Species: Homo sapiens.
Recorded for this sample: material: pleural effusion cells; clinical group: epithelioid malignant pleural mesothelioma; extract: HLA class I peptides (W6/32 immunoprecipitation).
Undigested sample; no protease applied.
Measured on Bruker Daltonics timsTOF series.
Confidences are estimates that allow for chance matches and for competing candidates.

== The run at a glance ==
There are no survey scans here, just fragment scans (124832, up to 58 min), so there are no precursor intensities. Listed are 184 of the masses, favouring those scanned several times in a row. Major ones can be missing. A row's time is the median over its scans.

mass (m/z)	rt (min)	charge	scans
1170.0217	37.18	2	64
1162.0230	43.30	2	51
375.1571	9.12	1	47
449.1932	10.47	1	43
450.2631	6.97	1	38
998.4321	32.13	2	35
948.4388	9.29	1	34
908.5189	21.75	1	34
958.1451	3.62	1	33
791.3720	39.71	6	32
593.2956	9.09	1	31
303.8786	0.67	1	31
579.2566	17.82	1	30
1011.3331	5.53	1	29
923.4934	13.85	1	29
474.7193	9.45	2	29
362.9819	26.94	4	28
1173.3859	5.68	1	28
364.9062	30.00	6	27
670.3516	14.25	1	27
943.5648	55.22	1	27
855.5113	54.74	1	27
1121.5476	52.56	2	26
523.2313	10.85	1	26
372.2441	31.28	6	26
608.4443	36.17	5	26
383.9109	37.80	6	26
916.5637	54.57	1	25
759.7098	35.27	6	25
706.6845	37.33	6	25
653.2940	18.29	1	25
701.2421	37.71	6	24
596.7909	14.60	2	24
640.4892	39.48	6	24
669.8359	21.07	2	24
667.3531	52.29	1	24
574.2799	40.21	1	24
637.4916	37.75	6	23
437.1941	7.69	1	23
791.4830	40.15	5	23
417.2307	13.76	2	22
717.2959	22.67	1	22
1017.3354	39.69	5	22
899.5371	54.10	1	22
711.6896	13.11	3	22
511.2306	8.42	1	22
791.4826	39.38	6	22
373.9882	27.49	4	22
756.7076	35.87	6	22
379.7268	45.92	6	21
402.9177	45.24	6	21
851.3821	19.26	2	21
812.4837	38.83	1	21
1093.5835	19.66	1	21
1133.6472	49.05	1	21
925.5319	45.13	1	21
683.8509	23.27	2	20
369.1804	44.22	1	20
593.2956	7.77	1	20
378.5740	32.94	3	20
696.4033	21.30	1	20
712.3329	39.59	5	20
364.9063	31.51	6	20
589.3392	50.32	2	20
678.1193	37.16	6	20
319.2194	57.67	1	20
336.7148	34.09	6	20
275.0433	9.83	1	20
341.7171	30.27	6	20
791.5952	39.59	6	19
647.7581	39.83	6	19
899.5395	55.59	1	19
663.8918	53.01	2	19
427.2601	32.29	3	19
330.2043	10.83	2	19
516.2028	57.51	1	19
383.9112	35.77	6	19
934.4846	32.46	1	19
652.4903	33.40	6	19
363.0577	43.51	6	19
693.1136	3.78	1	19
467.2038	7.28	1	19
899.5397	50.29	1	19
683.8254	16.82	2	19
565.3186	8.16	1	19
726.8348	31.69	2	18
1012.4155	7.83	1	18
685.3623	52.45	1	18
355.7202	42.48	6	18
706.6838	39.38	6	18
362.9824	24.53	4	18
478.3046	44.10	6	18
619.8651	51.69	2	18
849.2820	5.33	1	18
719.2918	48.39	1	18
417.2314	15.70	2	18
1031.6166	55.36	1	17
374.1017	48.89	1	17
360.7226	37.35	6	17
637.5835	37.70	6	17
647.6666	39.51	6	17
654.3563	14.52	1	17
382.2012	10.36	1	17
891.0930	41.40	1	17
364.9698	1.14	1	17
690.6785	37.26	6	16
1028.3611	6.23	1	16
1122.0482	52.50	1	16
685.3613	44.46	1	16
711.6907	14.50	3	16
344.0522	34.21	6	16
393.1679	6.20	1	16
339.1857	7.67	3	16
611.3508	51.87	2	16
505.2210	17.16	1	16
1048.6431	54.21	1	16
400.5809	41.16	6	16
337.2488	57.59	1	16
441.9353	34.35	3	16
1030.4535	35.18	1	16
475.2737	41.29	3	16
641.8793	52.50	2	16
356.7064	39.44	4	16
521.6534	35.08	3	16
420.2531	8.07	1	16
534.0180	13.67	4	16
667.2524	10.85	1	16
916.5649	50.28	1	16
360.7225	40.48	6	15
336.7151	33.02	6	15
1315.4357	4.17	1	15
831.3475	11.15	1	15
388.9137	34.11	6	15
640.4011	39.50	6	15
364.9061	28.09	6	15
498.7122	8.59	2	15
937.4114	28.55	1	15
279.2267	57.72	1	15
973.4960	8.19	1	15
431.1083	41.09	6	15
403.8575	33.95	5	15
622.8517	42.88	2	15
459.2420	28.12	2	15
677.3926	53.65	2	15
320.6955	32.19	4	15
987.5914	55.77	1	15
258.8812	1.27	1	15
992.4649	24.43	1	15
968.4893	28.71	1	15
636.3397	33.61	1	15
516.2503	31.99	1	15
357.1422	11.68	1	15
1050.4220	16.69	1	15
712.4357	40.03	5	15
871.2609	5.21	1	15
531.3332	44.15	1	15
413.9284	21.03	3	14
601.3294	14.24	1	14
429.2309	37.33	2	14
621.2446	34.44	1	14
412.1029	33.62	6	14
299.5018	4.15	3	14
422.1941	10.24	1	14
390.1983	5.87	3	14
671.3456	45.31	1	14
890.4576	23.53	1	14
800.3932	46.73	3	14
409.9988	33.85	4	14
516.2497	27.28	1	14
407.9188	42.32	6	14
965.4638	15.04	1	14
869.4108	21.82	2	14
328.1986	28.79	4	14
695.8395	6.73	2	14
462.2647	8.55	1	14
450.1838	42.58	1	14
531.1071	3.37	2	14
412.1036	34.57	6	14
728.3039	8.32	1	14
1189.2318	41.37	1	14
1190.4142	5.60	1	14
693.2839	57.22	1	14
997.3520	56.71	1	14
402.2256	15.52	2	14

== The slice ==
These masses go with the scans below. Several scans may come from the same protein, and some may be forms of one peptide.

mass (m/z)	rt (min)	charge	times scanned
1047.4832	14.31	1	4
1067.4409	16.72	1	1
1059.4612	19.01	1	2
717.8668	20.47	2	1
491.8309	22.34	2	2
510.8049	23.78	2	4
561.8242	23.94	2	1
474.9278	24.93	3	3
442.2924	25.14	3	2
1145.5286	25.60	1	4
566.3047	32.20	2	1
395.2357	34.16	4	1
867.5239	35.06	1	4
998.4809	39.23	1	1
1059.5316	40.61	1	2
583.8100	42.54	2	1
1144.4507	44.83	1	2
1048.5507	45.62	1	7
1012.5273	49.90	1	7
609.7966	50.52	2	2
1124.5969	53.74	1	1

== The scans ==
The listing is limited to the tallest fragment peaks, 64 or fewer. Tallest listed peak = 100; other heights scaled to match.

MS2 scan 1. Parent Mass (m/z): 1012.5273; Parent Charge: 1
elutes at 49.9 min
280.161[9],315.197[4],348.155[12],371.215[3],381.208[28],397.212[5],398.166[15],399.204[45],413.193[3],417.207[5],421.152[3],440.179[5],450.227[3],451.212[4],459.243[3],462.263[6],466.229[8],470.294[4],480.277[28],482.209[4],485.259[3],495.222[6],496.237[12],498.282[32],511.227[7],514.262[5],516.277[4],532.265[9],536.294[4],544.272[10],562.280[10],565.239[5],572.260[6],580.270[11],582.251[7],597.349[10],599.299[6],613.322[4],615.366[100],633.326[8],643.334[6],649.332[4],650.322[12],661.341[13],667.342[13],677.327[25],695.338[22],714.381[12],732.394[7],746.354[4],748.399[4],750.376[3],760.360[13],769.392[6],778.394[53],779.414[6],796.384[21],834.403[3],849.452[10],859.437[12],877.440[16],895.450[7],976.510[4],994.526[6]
Peak identities:
615.366: y6
398.166: b3
495.222: b4
582.251: b5
695.338: b6
796.384: b7
895.450: b8
597.349: y6-18
677.327: b6-18
877.440: b8-18
667.342: a6
994.526: precursor-18
348.155: YPS internal
498.282: PSLTV internal
Rank 1: SFYPSLTVV - 99%
Protein: HMG box-containing protein 1 (HBP1, O60381)

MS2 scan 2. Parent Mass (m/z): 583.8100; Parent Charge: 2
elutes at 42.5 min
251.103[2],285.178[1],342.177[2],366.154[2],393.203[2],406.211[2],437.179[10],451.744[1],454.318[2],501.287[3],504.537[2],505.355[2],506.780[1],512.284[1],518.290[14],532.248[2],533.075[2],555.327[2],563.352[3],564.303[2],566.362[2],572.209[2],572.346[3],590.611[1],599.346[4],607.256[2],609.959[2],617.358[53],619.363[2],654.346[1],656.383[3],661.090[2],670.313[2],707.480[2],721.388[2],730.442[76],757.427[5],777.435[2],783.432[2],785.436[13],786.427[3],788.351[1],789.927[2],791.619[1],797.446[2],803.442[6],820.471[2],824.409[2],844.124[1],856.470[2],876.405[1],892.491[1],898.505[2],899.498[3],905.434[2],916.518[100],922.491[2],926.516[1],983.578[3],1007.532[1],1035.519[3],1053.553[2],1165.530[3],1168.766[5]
Peak identities:
518.290: y4
617.358: y5
730.442: y6
916.518: y7
251.103: b2
437.179: b3
1035.519: b8
599.346: y5-18
898.505: y7-18
899.498: y7-17
532.248: b4-18
1007.532: a8
Rank 1: SYWLVRTEL - 99%
Protein: Huntingtin (HTT, P42858)

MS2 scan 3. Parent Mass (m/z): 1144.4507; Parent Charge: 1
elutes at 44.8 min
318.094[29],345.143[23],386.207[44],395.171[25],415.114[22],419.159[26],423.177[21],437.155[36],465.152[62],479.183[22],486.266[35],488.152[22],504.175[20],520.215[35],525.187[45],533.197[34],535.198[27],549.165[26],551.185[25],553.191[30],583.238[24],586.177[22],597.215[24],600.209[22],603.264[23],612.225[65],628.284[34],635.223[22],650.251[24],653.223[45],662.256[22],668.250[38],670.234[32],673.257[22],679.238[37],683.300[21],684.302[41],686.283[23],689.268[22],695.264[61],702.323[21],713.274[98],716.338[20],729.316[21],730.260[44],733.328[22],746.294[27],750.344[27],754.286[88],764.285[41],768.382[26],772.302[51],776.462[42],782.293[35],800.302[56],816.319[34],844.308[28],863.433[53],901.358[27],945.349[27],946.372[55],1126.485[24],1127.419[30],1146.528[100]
Peak identities:
345.143: y2
318.094: b3
465.152: b4
612.225: b5
713.274: b6
800.302: b7
695.264: b6-18
782.293: b7-18
945.349: b8-18
772.302: a7
1127.419: precursor-17
Rank 1: DSDFFTSYY - 99%
Protein: Tetratricopeptide repeat protein 17 (TTC17, Q96AE7)

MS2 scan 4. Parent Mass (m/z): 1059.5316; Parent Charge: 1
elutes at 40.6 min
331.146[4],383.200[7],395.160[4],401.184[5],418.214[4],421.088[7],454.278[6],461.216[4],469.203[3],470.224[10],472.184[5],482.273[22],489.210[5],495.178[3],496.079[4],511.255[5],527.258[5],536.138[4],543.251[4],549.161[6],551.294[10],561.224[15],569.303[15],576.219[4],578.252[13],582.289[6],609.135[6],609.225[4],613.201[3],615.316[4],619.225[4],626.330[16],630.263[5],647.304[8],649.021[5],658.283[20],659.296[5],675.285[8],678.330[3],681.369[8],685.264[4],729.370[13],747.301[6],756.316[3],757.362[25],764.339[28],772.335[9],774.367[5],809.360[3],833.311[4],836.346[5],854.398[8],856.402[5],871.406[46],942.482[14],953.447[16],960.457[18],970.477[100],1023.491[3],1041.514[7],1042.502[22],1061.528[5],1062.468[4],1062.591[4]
Peak identities:
578.252: y6
764.339: y7
960.457: y9
482.273: b4
569.303: b5
626.330: b6
757.362: b7
871.406: b8
970.477: b9
561.224: y6-17
747.301: y7-17
551.294: b5-18
953.447: b9-17
454.278: a4
729.370: a7
942.482: a9
1041.514: precursor-18
1042.502: precursor-17
383.200: PVW internal
527.258: PVWSG internal
Rank 1: VPVWSGMNVA - 99%
Protein: L-lactate dehydrogenase A chain (LDHA, P00338)

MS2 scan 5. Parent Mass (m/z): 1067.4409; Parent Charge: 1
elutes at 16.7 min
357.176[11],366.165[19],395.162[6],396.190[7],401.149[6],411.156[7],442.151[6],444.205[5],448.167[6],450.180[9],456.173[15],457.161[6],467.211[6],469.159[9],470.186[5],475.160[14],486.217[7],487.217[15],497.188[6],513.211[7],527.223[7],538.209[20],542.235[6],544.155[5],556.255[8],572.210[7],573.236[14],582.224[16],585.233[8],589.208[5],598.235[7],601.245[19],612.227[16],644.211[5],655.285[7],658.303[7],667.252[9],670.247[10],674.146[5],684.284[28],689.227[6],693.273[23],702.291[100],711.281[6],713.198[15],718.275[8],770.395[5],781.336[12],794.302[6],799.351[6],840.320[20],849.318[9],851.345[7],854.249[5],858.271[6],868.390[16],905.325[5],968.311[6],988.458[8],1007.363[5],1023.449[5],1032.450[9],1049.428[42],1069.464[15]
Peak identities:
366.165: y3
467.211: y4
711.281: y6
840.320: y7
357.176: b3
486.217: b4
601.245: b5
702.291: b6
799.351: b7
693.273: y6-18
684.284: b6-18
781.336: b7-18
475.160: EEDT internal
Rank 1: NIEEDTPSY - 99%
Protein: Protein EFR3 homolog A (EFR3A, Q14156) (or a close relative)

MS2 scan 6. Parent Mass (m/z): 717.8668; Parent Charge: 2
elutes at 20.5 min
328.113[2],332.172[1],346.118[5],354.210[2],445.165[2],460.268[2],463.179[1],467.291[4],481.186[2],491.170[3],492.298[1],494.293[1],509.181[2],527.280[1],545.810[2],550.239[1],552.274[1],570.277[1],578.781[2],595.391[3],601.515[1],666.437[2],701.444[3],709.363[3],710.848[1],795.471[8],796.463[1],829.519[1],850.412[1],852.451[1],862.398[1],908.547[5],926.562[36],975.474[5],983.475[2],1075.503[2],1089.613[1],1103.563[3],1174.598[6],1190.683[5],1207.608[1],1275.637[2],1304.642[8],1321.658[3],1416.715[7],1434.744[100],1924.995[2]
Peak identities:
332.172: y3
460.268: y4
701.444: y6
829.519: y7
926.562: y8
1089.613: y9
1190.683: y10
346.118: b3
509.181: b4
862.398: b7
975.474: b8
1103.563: b9
552.274: b9^2+
1174.598: b10
908.547: y8-18
328.113: b3-18
491.170: b4-18
578.781: b10-18^2+
481.186: a4
709.363: precursor-17^2+
1434.744: precursor
354.210: PQK internal
467.291: PQKI internal
595.391: PQKIK internal
Rank 1: EDTYPQKIKAEL - 99%
Protein: Ras and Rab interactor 2 (RIN2, Q8WYP3)

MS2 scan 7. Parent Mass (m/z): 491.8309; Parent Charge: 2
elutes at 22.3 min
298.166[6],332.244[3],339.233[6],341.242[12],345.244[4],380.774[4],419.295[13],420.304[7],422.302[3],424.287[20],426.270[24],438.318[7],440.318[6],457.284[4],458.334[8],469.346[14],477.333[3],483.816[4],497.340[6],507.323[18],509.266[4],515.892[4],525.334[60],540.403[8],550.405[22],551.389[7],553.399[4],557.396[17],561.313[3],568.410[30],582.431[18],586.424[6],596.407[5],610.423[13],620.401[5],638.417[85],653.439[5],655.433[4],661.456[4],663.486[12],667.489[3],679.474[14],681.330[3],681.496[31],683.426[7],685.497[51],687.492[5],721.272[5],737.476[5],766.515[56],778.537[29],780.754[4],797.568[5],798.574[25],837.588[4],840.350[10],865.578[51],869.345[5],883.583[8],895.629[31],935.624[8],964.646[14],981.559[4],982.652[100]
Peak identities:
345.244: y3
458.334: y4
557.396: y5
685.497: y6
798.574: y7
895.629: y8
298.166: b3
426.270: b4
525.334: b5
638.417: b6
766.515: b7
865.578: b8
440.318: y4-18
507.323: b5-18
620.401: b6-18
424.287: b8-18^2+
497.340: a5
610.423: a6
837.588: a8
982.652: precursor
339.233: PIK internal
469.346: KVIK internal
551.389: PIKVI internal
679.474: PIKVIK internal
Rank 1: SPIKVIKVV - 99%
Protein: 2'-5'-oligoadenylate synthase 3 (OAS3, Q9Y6K5)

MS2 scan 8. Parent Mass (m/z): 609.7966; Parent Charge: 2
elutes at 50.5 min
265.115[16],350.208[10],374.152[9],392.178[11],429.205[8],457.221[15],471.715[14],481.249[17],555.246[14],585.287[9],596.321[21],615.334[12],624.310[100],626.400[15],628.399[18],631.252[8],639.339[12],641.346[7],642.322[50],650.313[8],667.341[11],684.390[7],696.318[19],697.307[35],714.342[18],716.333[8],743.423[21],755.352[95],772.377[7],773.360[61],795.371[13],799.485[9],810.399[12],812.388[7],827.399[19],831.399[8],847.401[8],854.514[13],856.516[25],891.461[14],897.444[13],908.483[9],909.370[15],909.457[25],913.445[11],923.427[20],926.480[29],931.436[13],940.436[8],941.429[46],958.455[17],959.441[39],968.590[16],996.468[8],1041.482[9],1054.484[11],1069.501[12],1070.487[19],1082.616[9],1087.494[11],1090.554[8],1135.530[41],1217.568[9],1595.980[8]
Peak identities:
714.342: y5
827.399: y6
926.480: y7
392.178: b3
642.322: b5
773.360: b6
959.441: b7
1087.494: b8
429.205: y3-17
697.307: y5-17
810.399: y6-17
909.457: y7-17
624.310: b5-18
755.352: b6-18
941.429: b7-18
1069.501: b8-18
1070.487: b8-17
265.115: a2
931.436: a7
481.249: VLHM internal
Rank 1: EYVLHMWQI - 99%
Protein: Phosphatidylinositol 4,5-bisphosphate 3-kinase catalytic subunit gamma isoform (PIK3CG, P48736)

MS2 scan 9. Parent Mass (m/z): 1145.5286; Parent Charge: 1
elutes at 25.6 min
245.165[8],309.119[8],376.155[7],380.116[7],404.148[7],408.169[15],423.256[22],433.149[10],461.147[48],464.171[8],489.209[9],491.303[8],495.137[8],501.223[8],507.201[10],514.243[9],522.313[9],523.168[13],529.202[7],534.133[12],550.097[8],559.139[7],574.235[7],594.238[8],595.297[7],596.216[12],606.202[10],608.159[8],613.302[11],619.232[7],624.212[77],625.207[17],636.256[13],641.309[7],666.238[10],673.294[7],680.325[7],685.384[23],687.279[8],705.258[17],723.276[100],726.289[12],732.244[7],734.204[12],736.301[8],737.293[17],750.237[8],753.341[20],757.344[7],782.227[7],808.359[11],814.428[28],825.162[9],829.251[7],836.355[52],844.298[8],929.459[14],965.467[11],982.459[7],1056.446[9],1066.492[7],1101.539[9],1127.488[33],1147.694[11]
Peak identities:
423.256: y3
685.384: y5
814.428: y6
929.459: y7
461.147: b4
624.212: b5
723.276: b6
836.355: b7
606.202: b5-18
705.258: b6-18
433.149: a4
596.216: a5
808.359: a7
507.201: DEYV internal
625.207: b5 M+1
Rank 1: DTDEYVLKY - 99%
Protein: EF-hand domain-containing protein 1 (EFHC1, Q5JVL4)

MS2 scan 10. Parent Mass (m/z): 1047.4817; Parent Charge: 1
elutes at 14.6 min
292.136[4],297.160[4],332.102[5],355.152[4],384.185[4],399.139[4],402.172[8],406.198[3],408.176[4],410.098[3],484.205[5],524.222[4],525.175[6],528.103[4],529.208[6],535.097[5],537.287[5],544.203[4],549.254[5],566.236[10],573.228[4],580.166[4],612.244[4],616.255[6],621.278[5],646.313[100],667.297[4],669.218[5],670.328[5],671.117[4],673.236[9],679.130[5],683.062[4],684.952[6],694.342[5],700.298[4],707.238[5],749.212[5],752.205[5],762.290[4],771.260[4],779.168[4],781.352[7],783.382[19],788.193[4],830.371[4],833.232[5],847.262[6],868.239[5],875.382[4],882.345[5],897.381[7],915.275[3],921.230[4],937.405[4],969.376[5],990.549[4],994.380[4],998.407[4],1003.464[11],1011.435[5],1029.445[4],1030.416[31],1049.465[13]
Peak identities:
549.254: y5
646.313: y6
783.382: y7
402.172: b3
781.352: b7
384.185: PGQT internal
Rank 1: TYHPPGQTF - 98%
Protein: IgGFc-binding protein (FCGBP, Q9Y6R7)

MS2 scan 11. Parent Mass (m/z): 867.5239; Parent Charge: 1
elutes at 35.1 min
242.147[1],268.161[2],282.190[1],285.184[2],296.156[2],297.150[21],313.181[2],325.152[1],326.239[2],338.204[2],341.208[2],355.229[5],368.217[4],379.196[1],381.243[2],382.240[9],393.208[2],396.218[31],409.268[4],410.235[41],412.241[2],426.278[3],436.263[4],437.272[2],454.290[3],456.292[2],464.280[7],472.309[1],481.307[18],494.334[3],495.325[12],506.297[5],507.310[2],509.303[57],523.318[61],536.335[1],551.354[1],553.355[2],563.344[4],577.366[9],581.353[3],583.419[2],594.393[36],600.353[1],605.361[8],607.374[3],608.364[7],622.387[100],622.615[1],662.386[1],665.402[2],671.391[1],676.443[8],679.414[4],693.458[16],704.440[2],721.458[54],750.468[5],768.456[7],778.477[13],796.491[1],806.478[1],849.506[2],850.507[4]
Peak identities:
472.309: y5
600.353: y6
671.391: y7
768.456: y8
268.161: b3
396.218: b4
509.303: b5
622.387: b6
721.458: b7
778.477: b8
379.196: b4-17
605.361: b6-17
704.440: b7-17
481.307: a5
594.393: a6
693.458: a7
849.506: precursor-18
850.507: precursor-17
242.147: QL internal
297.150: PAQ internal
313.181: AQL internal
326.239: LLV internal
355.229: QLL internal
410.235: PAQL internal
523.318: PAQLL internal
Rank 1: VPAQLLVGA - 99%
Protein: Monocyte differentiation antigen CD14 (CD14, P08571)

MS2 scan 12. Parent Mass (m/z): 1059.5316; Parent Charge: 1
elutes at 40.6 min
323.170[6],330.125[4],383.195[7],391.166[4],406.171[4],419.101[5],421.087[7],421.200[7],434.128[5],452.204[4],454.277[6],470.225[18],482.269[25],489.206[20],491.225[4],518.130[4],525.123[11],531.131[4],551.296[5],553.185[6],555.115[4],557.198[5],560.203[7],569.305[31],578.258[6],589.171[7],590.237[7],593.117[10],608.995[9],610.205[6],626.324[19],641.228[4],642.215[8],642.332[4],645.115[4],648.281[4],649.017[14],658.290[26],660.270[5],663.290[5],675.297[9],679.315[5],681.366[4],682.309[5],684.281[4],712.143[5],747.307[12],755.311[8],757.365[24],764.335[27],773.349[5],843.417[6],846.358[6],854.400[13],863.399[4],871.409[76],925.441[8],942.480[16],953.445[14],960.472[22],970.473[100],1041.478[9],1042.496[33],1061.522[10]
Same precursor as scan 4 and at about the same time. Recurring here: that scan's b4, b5, b6, b7, b8, b9, y6 and y7.
Peak identities:
491.225: y5
578.258: y6
764.335: y7
863.399: y8
482.269: b4
569.305: b5
626.324: b6
757.365: b7
871.409: b8
970.473: b9
747.307: y7-17
551.296: b5-18
953.445: b9-17
454.277: a4
843.417: a8
942.480: a9
1042.496: precursor-17
658.290: PVWSGM internal
Rank 1: VPVWSGMNVA - 99%
Protein: L-lactate dehydrogenase A chain (LDHA, P00338)

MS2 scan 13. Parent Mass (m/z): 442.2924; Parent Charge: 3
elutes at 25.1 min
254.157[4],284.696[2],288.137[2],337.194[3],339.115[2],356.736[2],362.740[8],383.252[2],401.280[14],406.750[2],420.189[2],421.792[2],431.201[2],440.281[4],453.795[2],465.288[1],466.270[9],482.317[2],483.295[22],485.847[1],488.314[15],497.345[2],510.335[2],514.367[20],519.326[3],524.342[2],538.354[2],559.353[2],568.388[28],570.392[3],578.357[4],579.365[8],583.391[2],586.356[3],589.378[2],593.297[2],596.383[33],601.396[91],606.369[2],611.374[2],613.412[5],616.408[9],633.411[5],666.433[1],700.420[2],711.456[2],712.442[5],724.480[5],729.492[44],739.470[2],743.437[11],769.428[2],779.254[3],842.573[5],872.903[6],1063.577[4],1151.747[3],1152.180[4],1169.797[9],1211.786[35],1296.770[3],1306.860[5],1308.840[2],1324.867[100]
Peak identities:
401.280: y3
514.367: y4
601.396: y5
729.492: y6
842.573: y7
421.792: y7^2+
485.847: y8^2+
254.157: b2
483.295: b4
596.383: b5
724.480: b6
362.740: b6^2+
519.326: b9^2+
497.345: y4-17
583.391: y5-18
356.736: y6-17^2+
1151.747: y10-17
337.194: b3-18
465.288: b4-18
466.270: b4-17
578.357: b5-18
579.365: b5-17
453.795: b8-18^2+
510.335: b9-18^2+
568.388: a5
1324.867: precursor
440.281: PTKL internal
Rank 1: RPTKLKSLIRL - 85%; RPTKLKSLLRL - 15%
The I/L forms fit the peaks equally well.
Protein: 2'-5'-oligoadenylate synthase 3 (OAS3, Q9Y6K5) (or a close relative)

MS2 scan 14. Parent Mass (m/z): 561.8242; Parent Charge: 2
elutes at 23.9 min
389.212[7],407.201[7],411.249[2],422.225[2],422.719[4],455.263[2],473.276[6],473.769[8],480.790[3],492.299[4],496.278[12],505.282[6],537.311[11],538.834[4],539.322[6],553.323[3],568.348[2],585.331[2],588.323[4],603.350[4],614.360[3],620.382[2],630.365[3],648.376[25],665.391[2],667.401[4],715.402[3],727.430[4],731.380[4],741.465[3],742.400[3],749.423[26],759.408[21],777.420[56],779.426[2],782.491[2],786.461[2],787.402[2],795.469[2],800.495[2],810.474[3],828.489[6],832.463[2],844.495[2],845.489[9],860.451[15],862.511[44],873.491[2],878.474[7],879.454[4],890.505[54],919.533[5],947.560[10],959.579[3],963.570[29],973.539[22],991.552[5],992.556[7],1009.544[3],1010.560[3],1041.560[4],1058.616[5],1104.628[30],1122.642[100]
Peak identities:
959.579: y8
407.201: b3
648.376: b5
777.420: b6
389.212: b6^2+
890.505: b7
991.552: b8
496.278: b8^2+
630.365: b5-18
759.408: b6-18
973.539: b8-18
620.382: a5
749.423: a6
862.511: a7
1122.642: precursor
Rank 1: YSRLKELTL - 99%
Protein: Monocyte differentiation antigen CD14 (CD14, P08571)

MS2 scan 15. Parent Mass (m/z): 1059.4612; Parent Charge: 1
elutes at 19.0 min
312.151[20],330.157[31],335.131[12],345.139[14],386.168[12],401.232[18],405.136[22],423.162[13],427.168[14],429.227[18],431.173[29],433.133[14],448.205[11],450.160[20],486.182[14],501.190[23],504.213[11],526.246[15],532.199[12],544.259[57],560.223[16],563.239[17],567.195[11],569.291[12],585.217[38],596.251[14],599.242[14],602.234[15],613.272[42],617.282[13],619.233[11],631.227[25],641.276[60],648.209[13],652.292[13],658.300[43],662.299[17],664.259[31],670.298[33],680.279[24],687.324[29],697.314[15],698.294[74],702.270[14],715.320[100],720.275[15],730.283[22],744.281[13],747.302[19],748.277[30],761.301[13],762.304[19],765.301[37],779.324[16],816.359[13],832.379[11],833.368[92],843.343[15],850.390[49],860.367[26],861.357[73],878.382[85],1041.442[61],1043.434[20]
Peak identities:
345.139: y2
631.227: y5
730.283: y6
330.157: b3
429.227: b4
544.259: b5
658.300: b6
715.320: b7
878.382: b8
526.246: b5-18
641.276: b6-17
697.314: b7-18
698.294: b7-17
860.367: b8-18
861.357: b8-17
401.232: a4
687.324: a7
850.390: a8
1041.442: precursor-18
335.131: NGY internal
386.168: VDNG internal
431.173: TDVD internal
450.160: DNGY internal
Rank 1: ITDVDNGYY - 99%
Protein: Zinc finger CCCH-type with G patch domain-containing protein (ZGPAT, Q8N5A5)

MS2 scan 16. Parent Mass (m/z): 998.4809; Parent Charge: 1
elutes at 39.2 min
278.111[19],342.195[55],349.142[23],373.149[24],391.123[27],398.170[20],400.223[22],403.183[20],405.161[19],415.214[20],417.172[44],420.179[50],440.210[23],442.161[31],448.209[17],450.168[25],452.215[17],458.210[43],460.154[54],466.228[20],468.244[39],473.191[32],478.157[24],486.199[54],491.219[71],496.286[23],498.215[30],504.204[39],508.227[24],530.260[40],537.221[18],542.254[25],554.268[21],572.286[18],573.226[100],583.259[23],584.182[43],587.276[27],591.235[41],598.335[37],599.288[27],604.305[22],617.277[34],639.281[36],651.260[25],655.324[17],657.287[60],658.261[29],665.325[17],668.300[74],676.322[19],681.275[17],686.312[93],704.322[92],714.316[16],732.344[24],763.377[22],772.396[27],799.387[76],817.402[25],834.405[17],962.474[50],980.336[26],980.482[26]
Peak identities:
657.287: y6
342.195: b3
530.260: b5
617.277: b6
704.322: b7
817.402: b8
508.227: y5-18
639.281: y6-18
599.288: b6-18
686.312: b7-18
799.387: b8-18
676.322: a7
980.482: precursor-18
391.123: DMGS internal
417.172: IDMG internal
Rank 1: LIDMGSSLY - 99%
Protein: Lysine-specific demethylase 5A (KDM5A, P29375)

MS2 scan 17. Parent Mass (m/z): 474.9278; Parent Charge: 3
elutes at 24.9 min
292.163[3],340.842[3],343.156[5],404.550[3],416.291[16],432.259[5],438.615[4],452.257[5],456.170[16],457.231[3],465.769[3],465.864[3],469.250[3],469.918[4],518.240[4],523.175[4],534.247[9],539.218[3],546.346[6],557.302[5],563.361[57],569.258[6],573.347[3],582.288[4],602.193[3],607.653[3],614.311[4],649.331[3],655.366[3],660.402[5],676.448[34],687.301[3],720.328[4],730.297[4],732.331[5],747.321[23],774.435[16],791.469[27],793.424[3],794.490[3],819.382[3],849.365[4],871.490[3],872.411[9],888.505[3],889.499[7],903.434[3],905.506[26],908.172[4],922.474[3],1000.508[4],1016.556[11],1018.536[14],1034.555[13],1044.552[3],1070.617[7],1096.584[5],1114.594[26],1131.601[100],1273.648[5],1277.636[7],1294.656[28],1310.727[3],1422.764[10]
Peak identities:
416.291: y3
563.361: y4
676.448: y5
791.469: y6
905.506: y7
1034.555: y8
1131.601: y9
1294.656: y10
292.163: b2
747.321: b6
582.288: b9^2+
774.435: y6-17
1016.556: y8-18
1114.594: y9-17
557.302: y9-18^2+
1277.636: y10-17
730.297: b6-17
1273.648: b10-18
469.250: precursor-17^3+
1422.764: precursor
343.156: NDL internal
432.259: FRK internal
456.170: PEND internal
Rank 1: KYPENDLFRKL - 99%
Protein: Lysine-specific demethylase 5A (KDM5A, P29375)

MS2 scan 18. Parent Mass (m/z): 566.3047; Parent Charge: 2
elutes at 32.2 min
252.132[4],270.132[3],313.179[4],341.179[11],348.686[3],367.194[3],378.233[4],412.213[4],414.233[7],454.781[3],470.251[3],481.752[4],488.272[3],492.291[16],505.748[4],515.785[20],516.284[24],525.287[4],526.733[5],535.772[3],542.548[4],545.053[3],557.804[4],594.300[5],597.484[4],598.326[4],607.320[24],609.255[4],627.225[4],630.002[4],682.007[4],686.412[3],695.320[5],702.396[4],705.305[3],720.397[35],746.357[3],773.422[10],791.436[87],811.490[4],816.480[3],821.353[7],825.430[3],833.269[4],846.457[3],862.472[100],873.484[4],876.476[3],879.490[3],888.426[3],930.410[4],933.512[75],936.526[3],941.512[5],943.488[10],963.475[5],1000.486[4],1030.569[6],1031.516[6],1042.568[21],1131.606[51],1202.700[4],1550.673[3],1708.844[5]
Peak identities:
492.291: y4
607.320: y5
720.397: y6
791.436: y7
862.472: y8
933.512: y9
1030.569: y10
515.785: y10^2+
341.179: b4
412.213: b5
943.488: b9
1042.568: b10
702.396: y6-18
773.422: y7-18
252.132: b3-18
557.804: precursor-17^2+
1131.606: precursor
516.284: y10^2+ M+1
Rank 1: TPAAALDRFVA - 99%
Protein: 2'-5'-oligoadenylate synthase 3 (OAS3, Q9Y6K5)

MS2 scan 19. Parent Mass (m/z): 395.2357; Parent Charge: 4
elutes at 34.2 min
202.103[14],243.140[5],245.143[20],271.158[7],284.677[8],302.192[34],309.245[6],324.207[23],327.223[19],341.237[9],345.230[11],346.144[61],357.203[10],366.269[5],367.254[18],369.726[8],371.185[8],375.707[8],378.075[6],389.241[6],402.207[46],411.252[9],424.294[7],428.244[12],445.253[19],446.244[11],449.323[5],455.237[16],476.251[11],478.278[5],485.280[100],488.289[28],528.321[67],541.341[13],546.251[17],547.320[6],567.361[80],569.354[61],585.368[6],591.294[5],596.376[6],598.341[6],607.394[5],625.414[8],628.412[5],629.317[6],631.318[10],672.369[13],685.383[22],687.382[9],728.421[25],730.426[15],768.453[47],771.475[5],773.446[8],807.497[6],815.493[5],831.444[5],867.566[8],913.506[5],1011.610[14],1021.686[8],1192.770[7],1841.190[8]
Peak identities: -
Rank 1: no confident match

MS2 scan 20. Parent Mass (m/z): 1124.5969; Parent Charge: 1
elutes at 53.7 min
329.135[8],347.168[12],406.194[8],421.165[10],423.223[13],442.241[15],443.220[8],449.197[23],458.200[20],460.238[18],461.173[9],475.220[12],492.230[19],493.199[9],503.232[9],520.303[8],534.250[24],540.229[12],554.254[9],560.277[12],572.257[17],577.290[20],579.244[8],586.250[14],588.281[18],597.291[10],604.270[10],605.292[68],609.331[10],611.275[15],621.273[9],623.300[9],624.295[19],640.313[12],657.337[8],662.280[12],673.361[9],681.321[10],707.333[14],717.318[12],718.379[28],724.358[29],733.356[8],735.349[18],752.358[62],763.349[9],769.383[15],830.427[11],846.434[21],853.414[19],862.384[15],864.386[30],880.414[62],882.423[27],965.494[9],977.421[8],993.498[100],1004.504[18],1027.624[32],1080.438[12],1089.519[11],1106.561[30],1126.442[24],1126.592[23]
Peak identities:
520.303: y4
406.194: b3
534.250: b4
605.292: b5
752.358: b6
880.414: b7
993.498: b8
830.427: y7-18
577.290: a5
724.358: a6
965.494: a8
347.168: QAF internal
421.165: YEQ internal
475.220: QAFQ internal
Rank 1: LYEQAFQLL - 98%
Protein: Tumor necrosis factor receptor type 1-associated DEATH domain protein (TRADD, Q15628)

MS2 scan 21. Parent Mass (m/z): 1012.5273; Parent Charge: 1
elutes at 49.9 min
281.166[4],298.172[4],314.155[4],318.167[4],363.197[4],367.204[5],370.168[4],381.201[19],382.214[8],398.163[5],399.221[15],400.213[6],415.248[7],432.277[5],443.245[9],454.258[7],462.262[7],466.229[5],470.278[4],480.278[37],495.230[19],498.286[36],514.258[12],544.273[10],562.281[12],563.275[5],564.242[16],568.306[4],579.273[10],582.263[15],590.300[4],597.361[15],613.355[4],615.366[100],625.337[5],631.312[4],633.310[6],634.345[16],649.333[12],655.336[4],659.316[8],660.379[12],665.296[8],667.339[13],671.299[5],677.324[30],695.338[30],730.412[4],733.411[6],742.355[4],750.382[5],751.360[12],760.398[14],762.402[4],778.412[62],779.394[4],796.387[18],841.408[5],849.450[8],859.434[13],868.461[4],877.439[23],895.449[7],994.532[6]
The same precursor as scan 1 and at about the same time. Shared peaks include scan 1's b3, b4, b5, b6, b7, b8 and y6.
Peak identities:
615.366: y6
778.412: y7
398.163: b3
495.230: b4
582.263: b5
695.338: b6
796.387: b7
895.449: b8
597.361: y6-18
760.398: y7-18
564.242: b5-18
677.324: b6-18
877.439: b8-18
370.168: a3
667.339: a6
994.532: precursor-18
298.172: PSL internal
399.221: PSLT internal
498.286: PSLTV internal
Rank 1: SFYPSLTVV - 99%
Protein: HMG box-containing protein 1 (HBP1, O60381)

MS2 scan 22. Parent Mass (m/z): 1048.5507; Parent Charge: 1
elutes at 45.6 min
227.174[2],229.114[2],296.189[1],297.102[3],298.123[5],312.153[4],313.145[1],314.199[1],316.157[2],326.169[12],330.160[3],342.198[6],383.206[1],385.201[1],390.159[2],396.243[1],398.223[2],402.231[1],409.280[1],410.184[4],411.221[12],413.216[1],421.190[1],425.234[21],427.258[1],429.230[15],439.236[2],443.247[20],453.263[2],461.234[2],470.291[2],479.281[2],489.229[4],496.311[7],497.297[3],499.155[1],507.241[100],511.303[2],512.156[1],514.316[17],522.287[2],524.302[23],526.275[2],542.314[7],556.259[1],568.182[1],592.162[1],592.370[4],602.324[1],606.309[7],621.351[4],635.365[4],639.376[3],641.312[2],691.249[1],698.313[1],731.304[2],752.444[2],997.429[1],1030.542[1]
Peak identities:
297.102: y2
410.184: y3
507.241: y4
606.309: y5
227.174: b2
342.198: b3
443.247: b4
542.314: b5
639.376: b6
752.444: b7
489.229: y4-18
425.234: b4-18
524.302: b5-18
621.351: b6-18
314.199: a3
514.316: a5
1030.542: precursor-18
229.114: LD internal
312.153: LDT-18 internal
326.169: PLD internal
330.160: LDT internal
429.230: LDTV internal
Rank 1: LLDTVPLDY - 99%
Protein: V-set and immunoglobulin domain-containing protein 4 (VSIG4, Q9Y279)

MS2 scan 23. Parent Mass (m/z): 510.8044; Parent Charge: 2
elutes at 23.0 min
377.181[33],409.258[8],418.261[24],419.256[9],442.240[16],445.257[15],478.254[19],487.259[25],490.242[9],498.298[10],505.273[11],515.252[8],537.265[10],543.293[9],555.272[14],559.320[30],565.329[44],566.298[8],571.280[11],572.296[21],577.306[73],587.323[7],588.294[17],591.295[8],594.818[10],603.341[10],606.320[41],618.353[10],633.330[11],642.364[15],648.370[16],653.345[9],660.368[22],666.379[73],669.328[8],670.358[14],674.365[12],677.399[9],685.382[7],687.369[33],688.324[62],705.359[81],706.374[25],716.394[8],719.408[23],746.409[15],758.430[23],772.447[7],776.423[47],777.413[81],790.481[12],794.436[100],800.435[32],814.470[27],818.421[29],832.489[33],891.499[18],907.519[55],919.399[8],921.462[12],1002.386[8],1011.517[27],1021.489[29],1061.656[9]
Peak identities:
418.261: y4
565.329: y5
666.379: y6
794.436: y7
907.519: y8
603.341: b5
832.489: b7
648.370: y6-18
776.423: y7-18
777.413: y7-17
445.257: y8-18^2+
814.470: b7-18
377.181: QTF internal
505.273: QTFK internal
Rank 1: ILQTFKTVA - 99%
Protein: Programmed cell death protein 10 (PDCD10, Q9BUL8)

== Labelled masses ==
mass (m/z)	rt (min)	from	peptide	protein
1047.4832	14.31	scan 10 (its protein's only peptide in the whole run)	TYHPPGQTF	FCGBP (rests on one peptide)
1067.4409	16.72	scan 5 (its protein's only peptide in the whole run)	NIEEDTPSY	EFR3A (or a close relative) (rests on one peptide)
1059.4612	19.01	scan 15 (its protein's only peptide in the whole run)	ITDVDNGYY	ZGPAT (rests on one peptide)
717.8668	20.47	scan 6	EDTYPQKIKAEL	RIN2
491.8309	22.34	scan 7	SPIKVIKVV	OAS3
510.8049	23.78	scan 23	ILQTFKTVA	PDCD10
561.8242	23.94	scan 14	YSRLKELTL	CD14
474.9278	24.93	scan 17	KYPENDLFRKL	KDM5A
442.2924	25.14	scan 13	RPTKLKSLIRL	OAS3 (or a close relative)
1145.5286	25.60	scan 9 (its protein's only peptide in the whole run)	DTDEYVLKY	EFHC1 (rests on one peptide)
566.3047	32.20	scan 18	TPAAALDRFVA	OAS3
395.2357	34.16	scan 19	unknown	-
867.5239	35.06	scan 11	VPAQLLVGA	CD14
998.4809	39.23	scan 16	LIDMGSSLY	KDM5A
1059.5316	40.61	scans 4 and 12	VPVWSGMNVA	LDHA
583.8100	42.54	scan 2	SYWLVRTEL	HTT
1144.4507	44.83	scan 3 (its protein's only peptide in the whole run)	DSDFFTSYY	TTC17 (rests on one peptide)
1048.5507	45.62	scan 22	LLDTVPLDY	VSIG4
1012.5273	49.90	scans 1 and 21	SFYPSLTVV	HBP1
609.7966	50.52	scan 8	EYVLHMWQI	PIK3CG
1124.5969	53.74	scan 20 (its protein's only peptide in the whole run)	LYEQAFQLL	TRADD (rests on one peptide)

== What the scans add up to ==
- Scans 7, 13 and 18: 3 peptides of 2'-5'-oligoadenylate synthase 3 (OAS3, Q9Y6K5). These scans cover residues 6-16, 792-800 and 938-948 of its 1087 residues. 1 of the peptides could also come from a close relative.
- Scans 11 and 14: 2 peptides of Monocyte differentiation antigen CD14 (CD14, P08571). These scans cover residues 101-109 and 115-123 of its 375 residues.
- Scans 16 and 17: 2 peptides of Lysine-specific demethylase 5A (KDM5A, P29375). These scans cover residues 774-784 and 877-885 of its 1690 residues.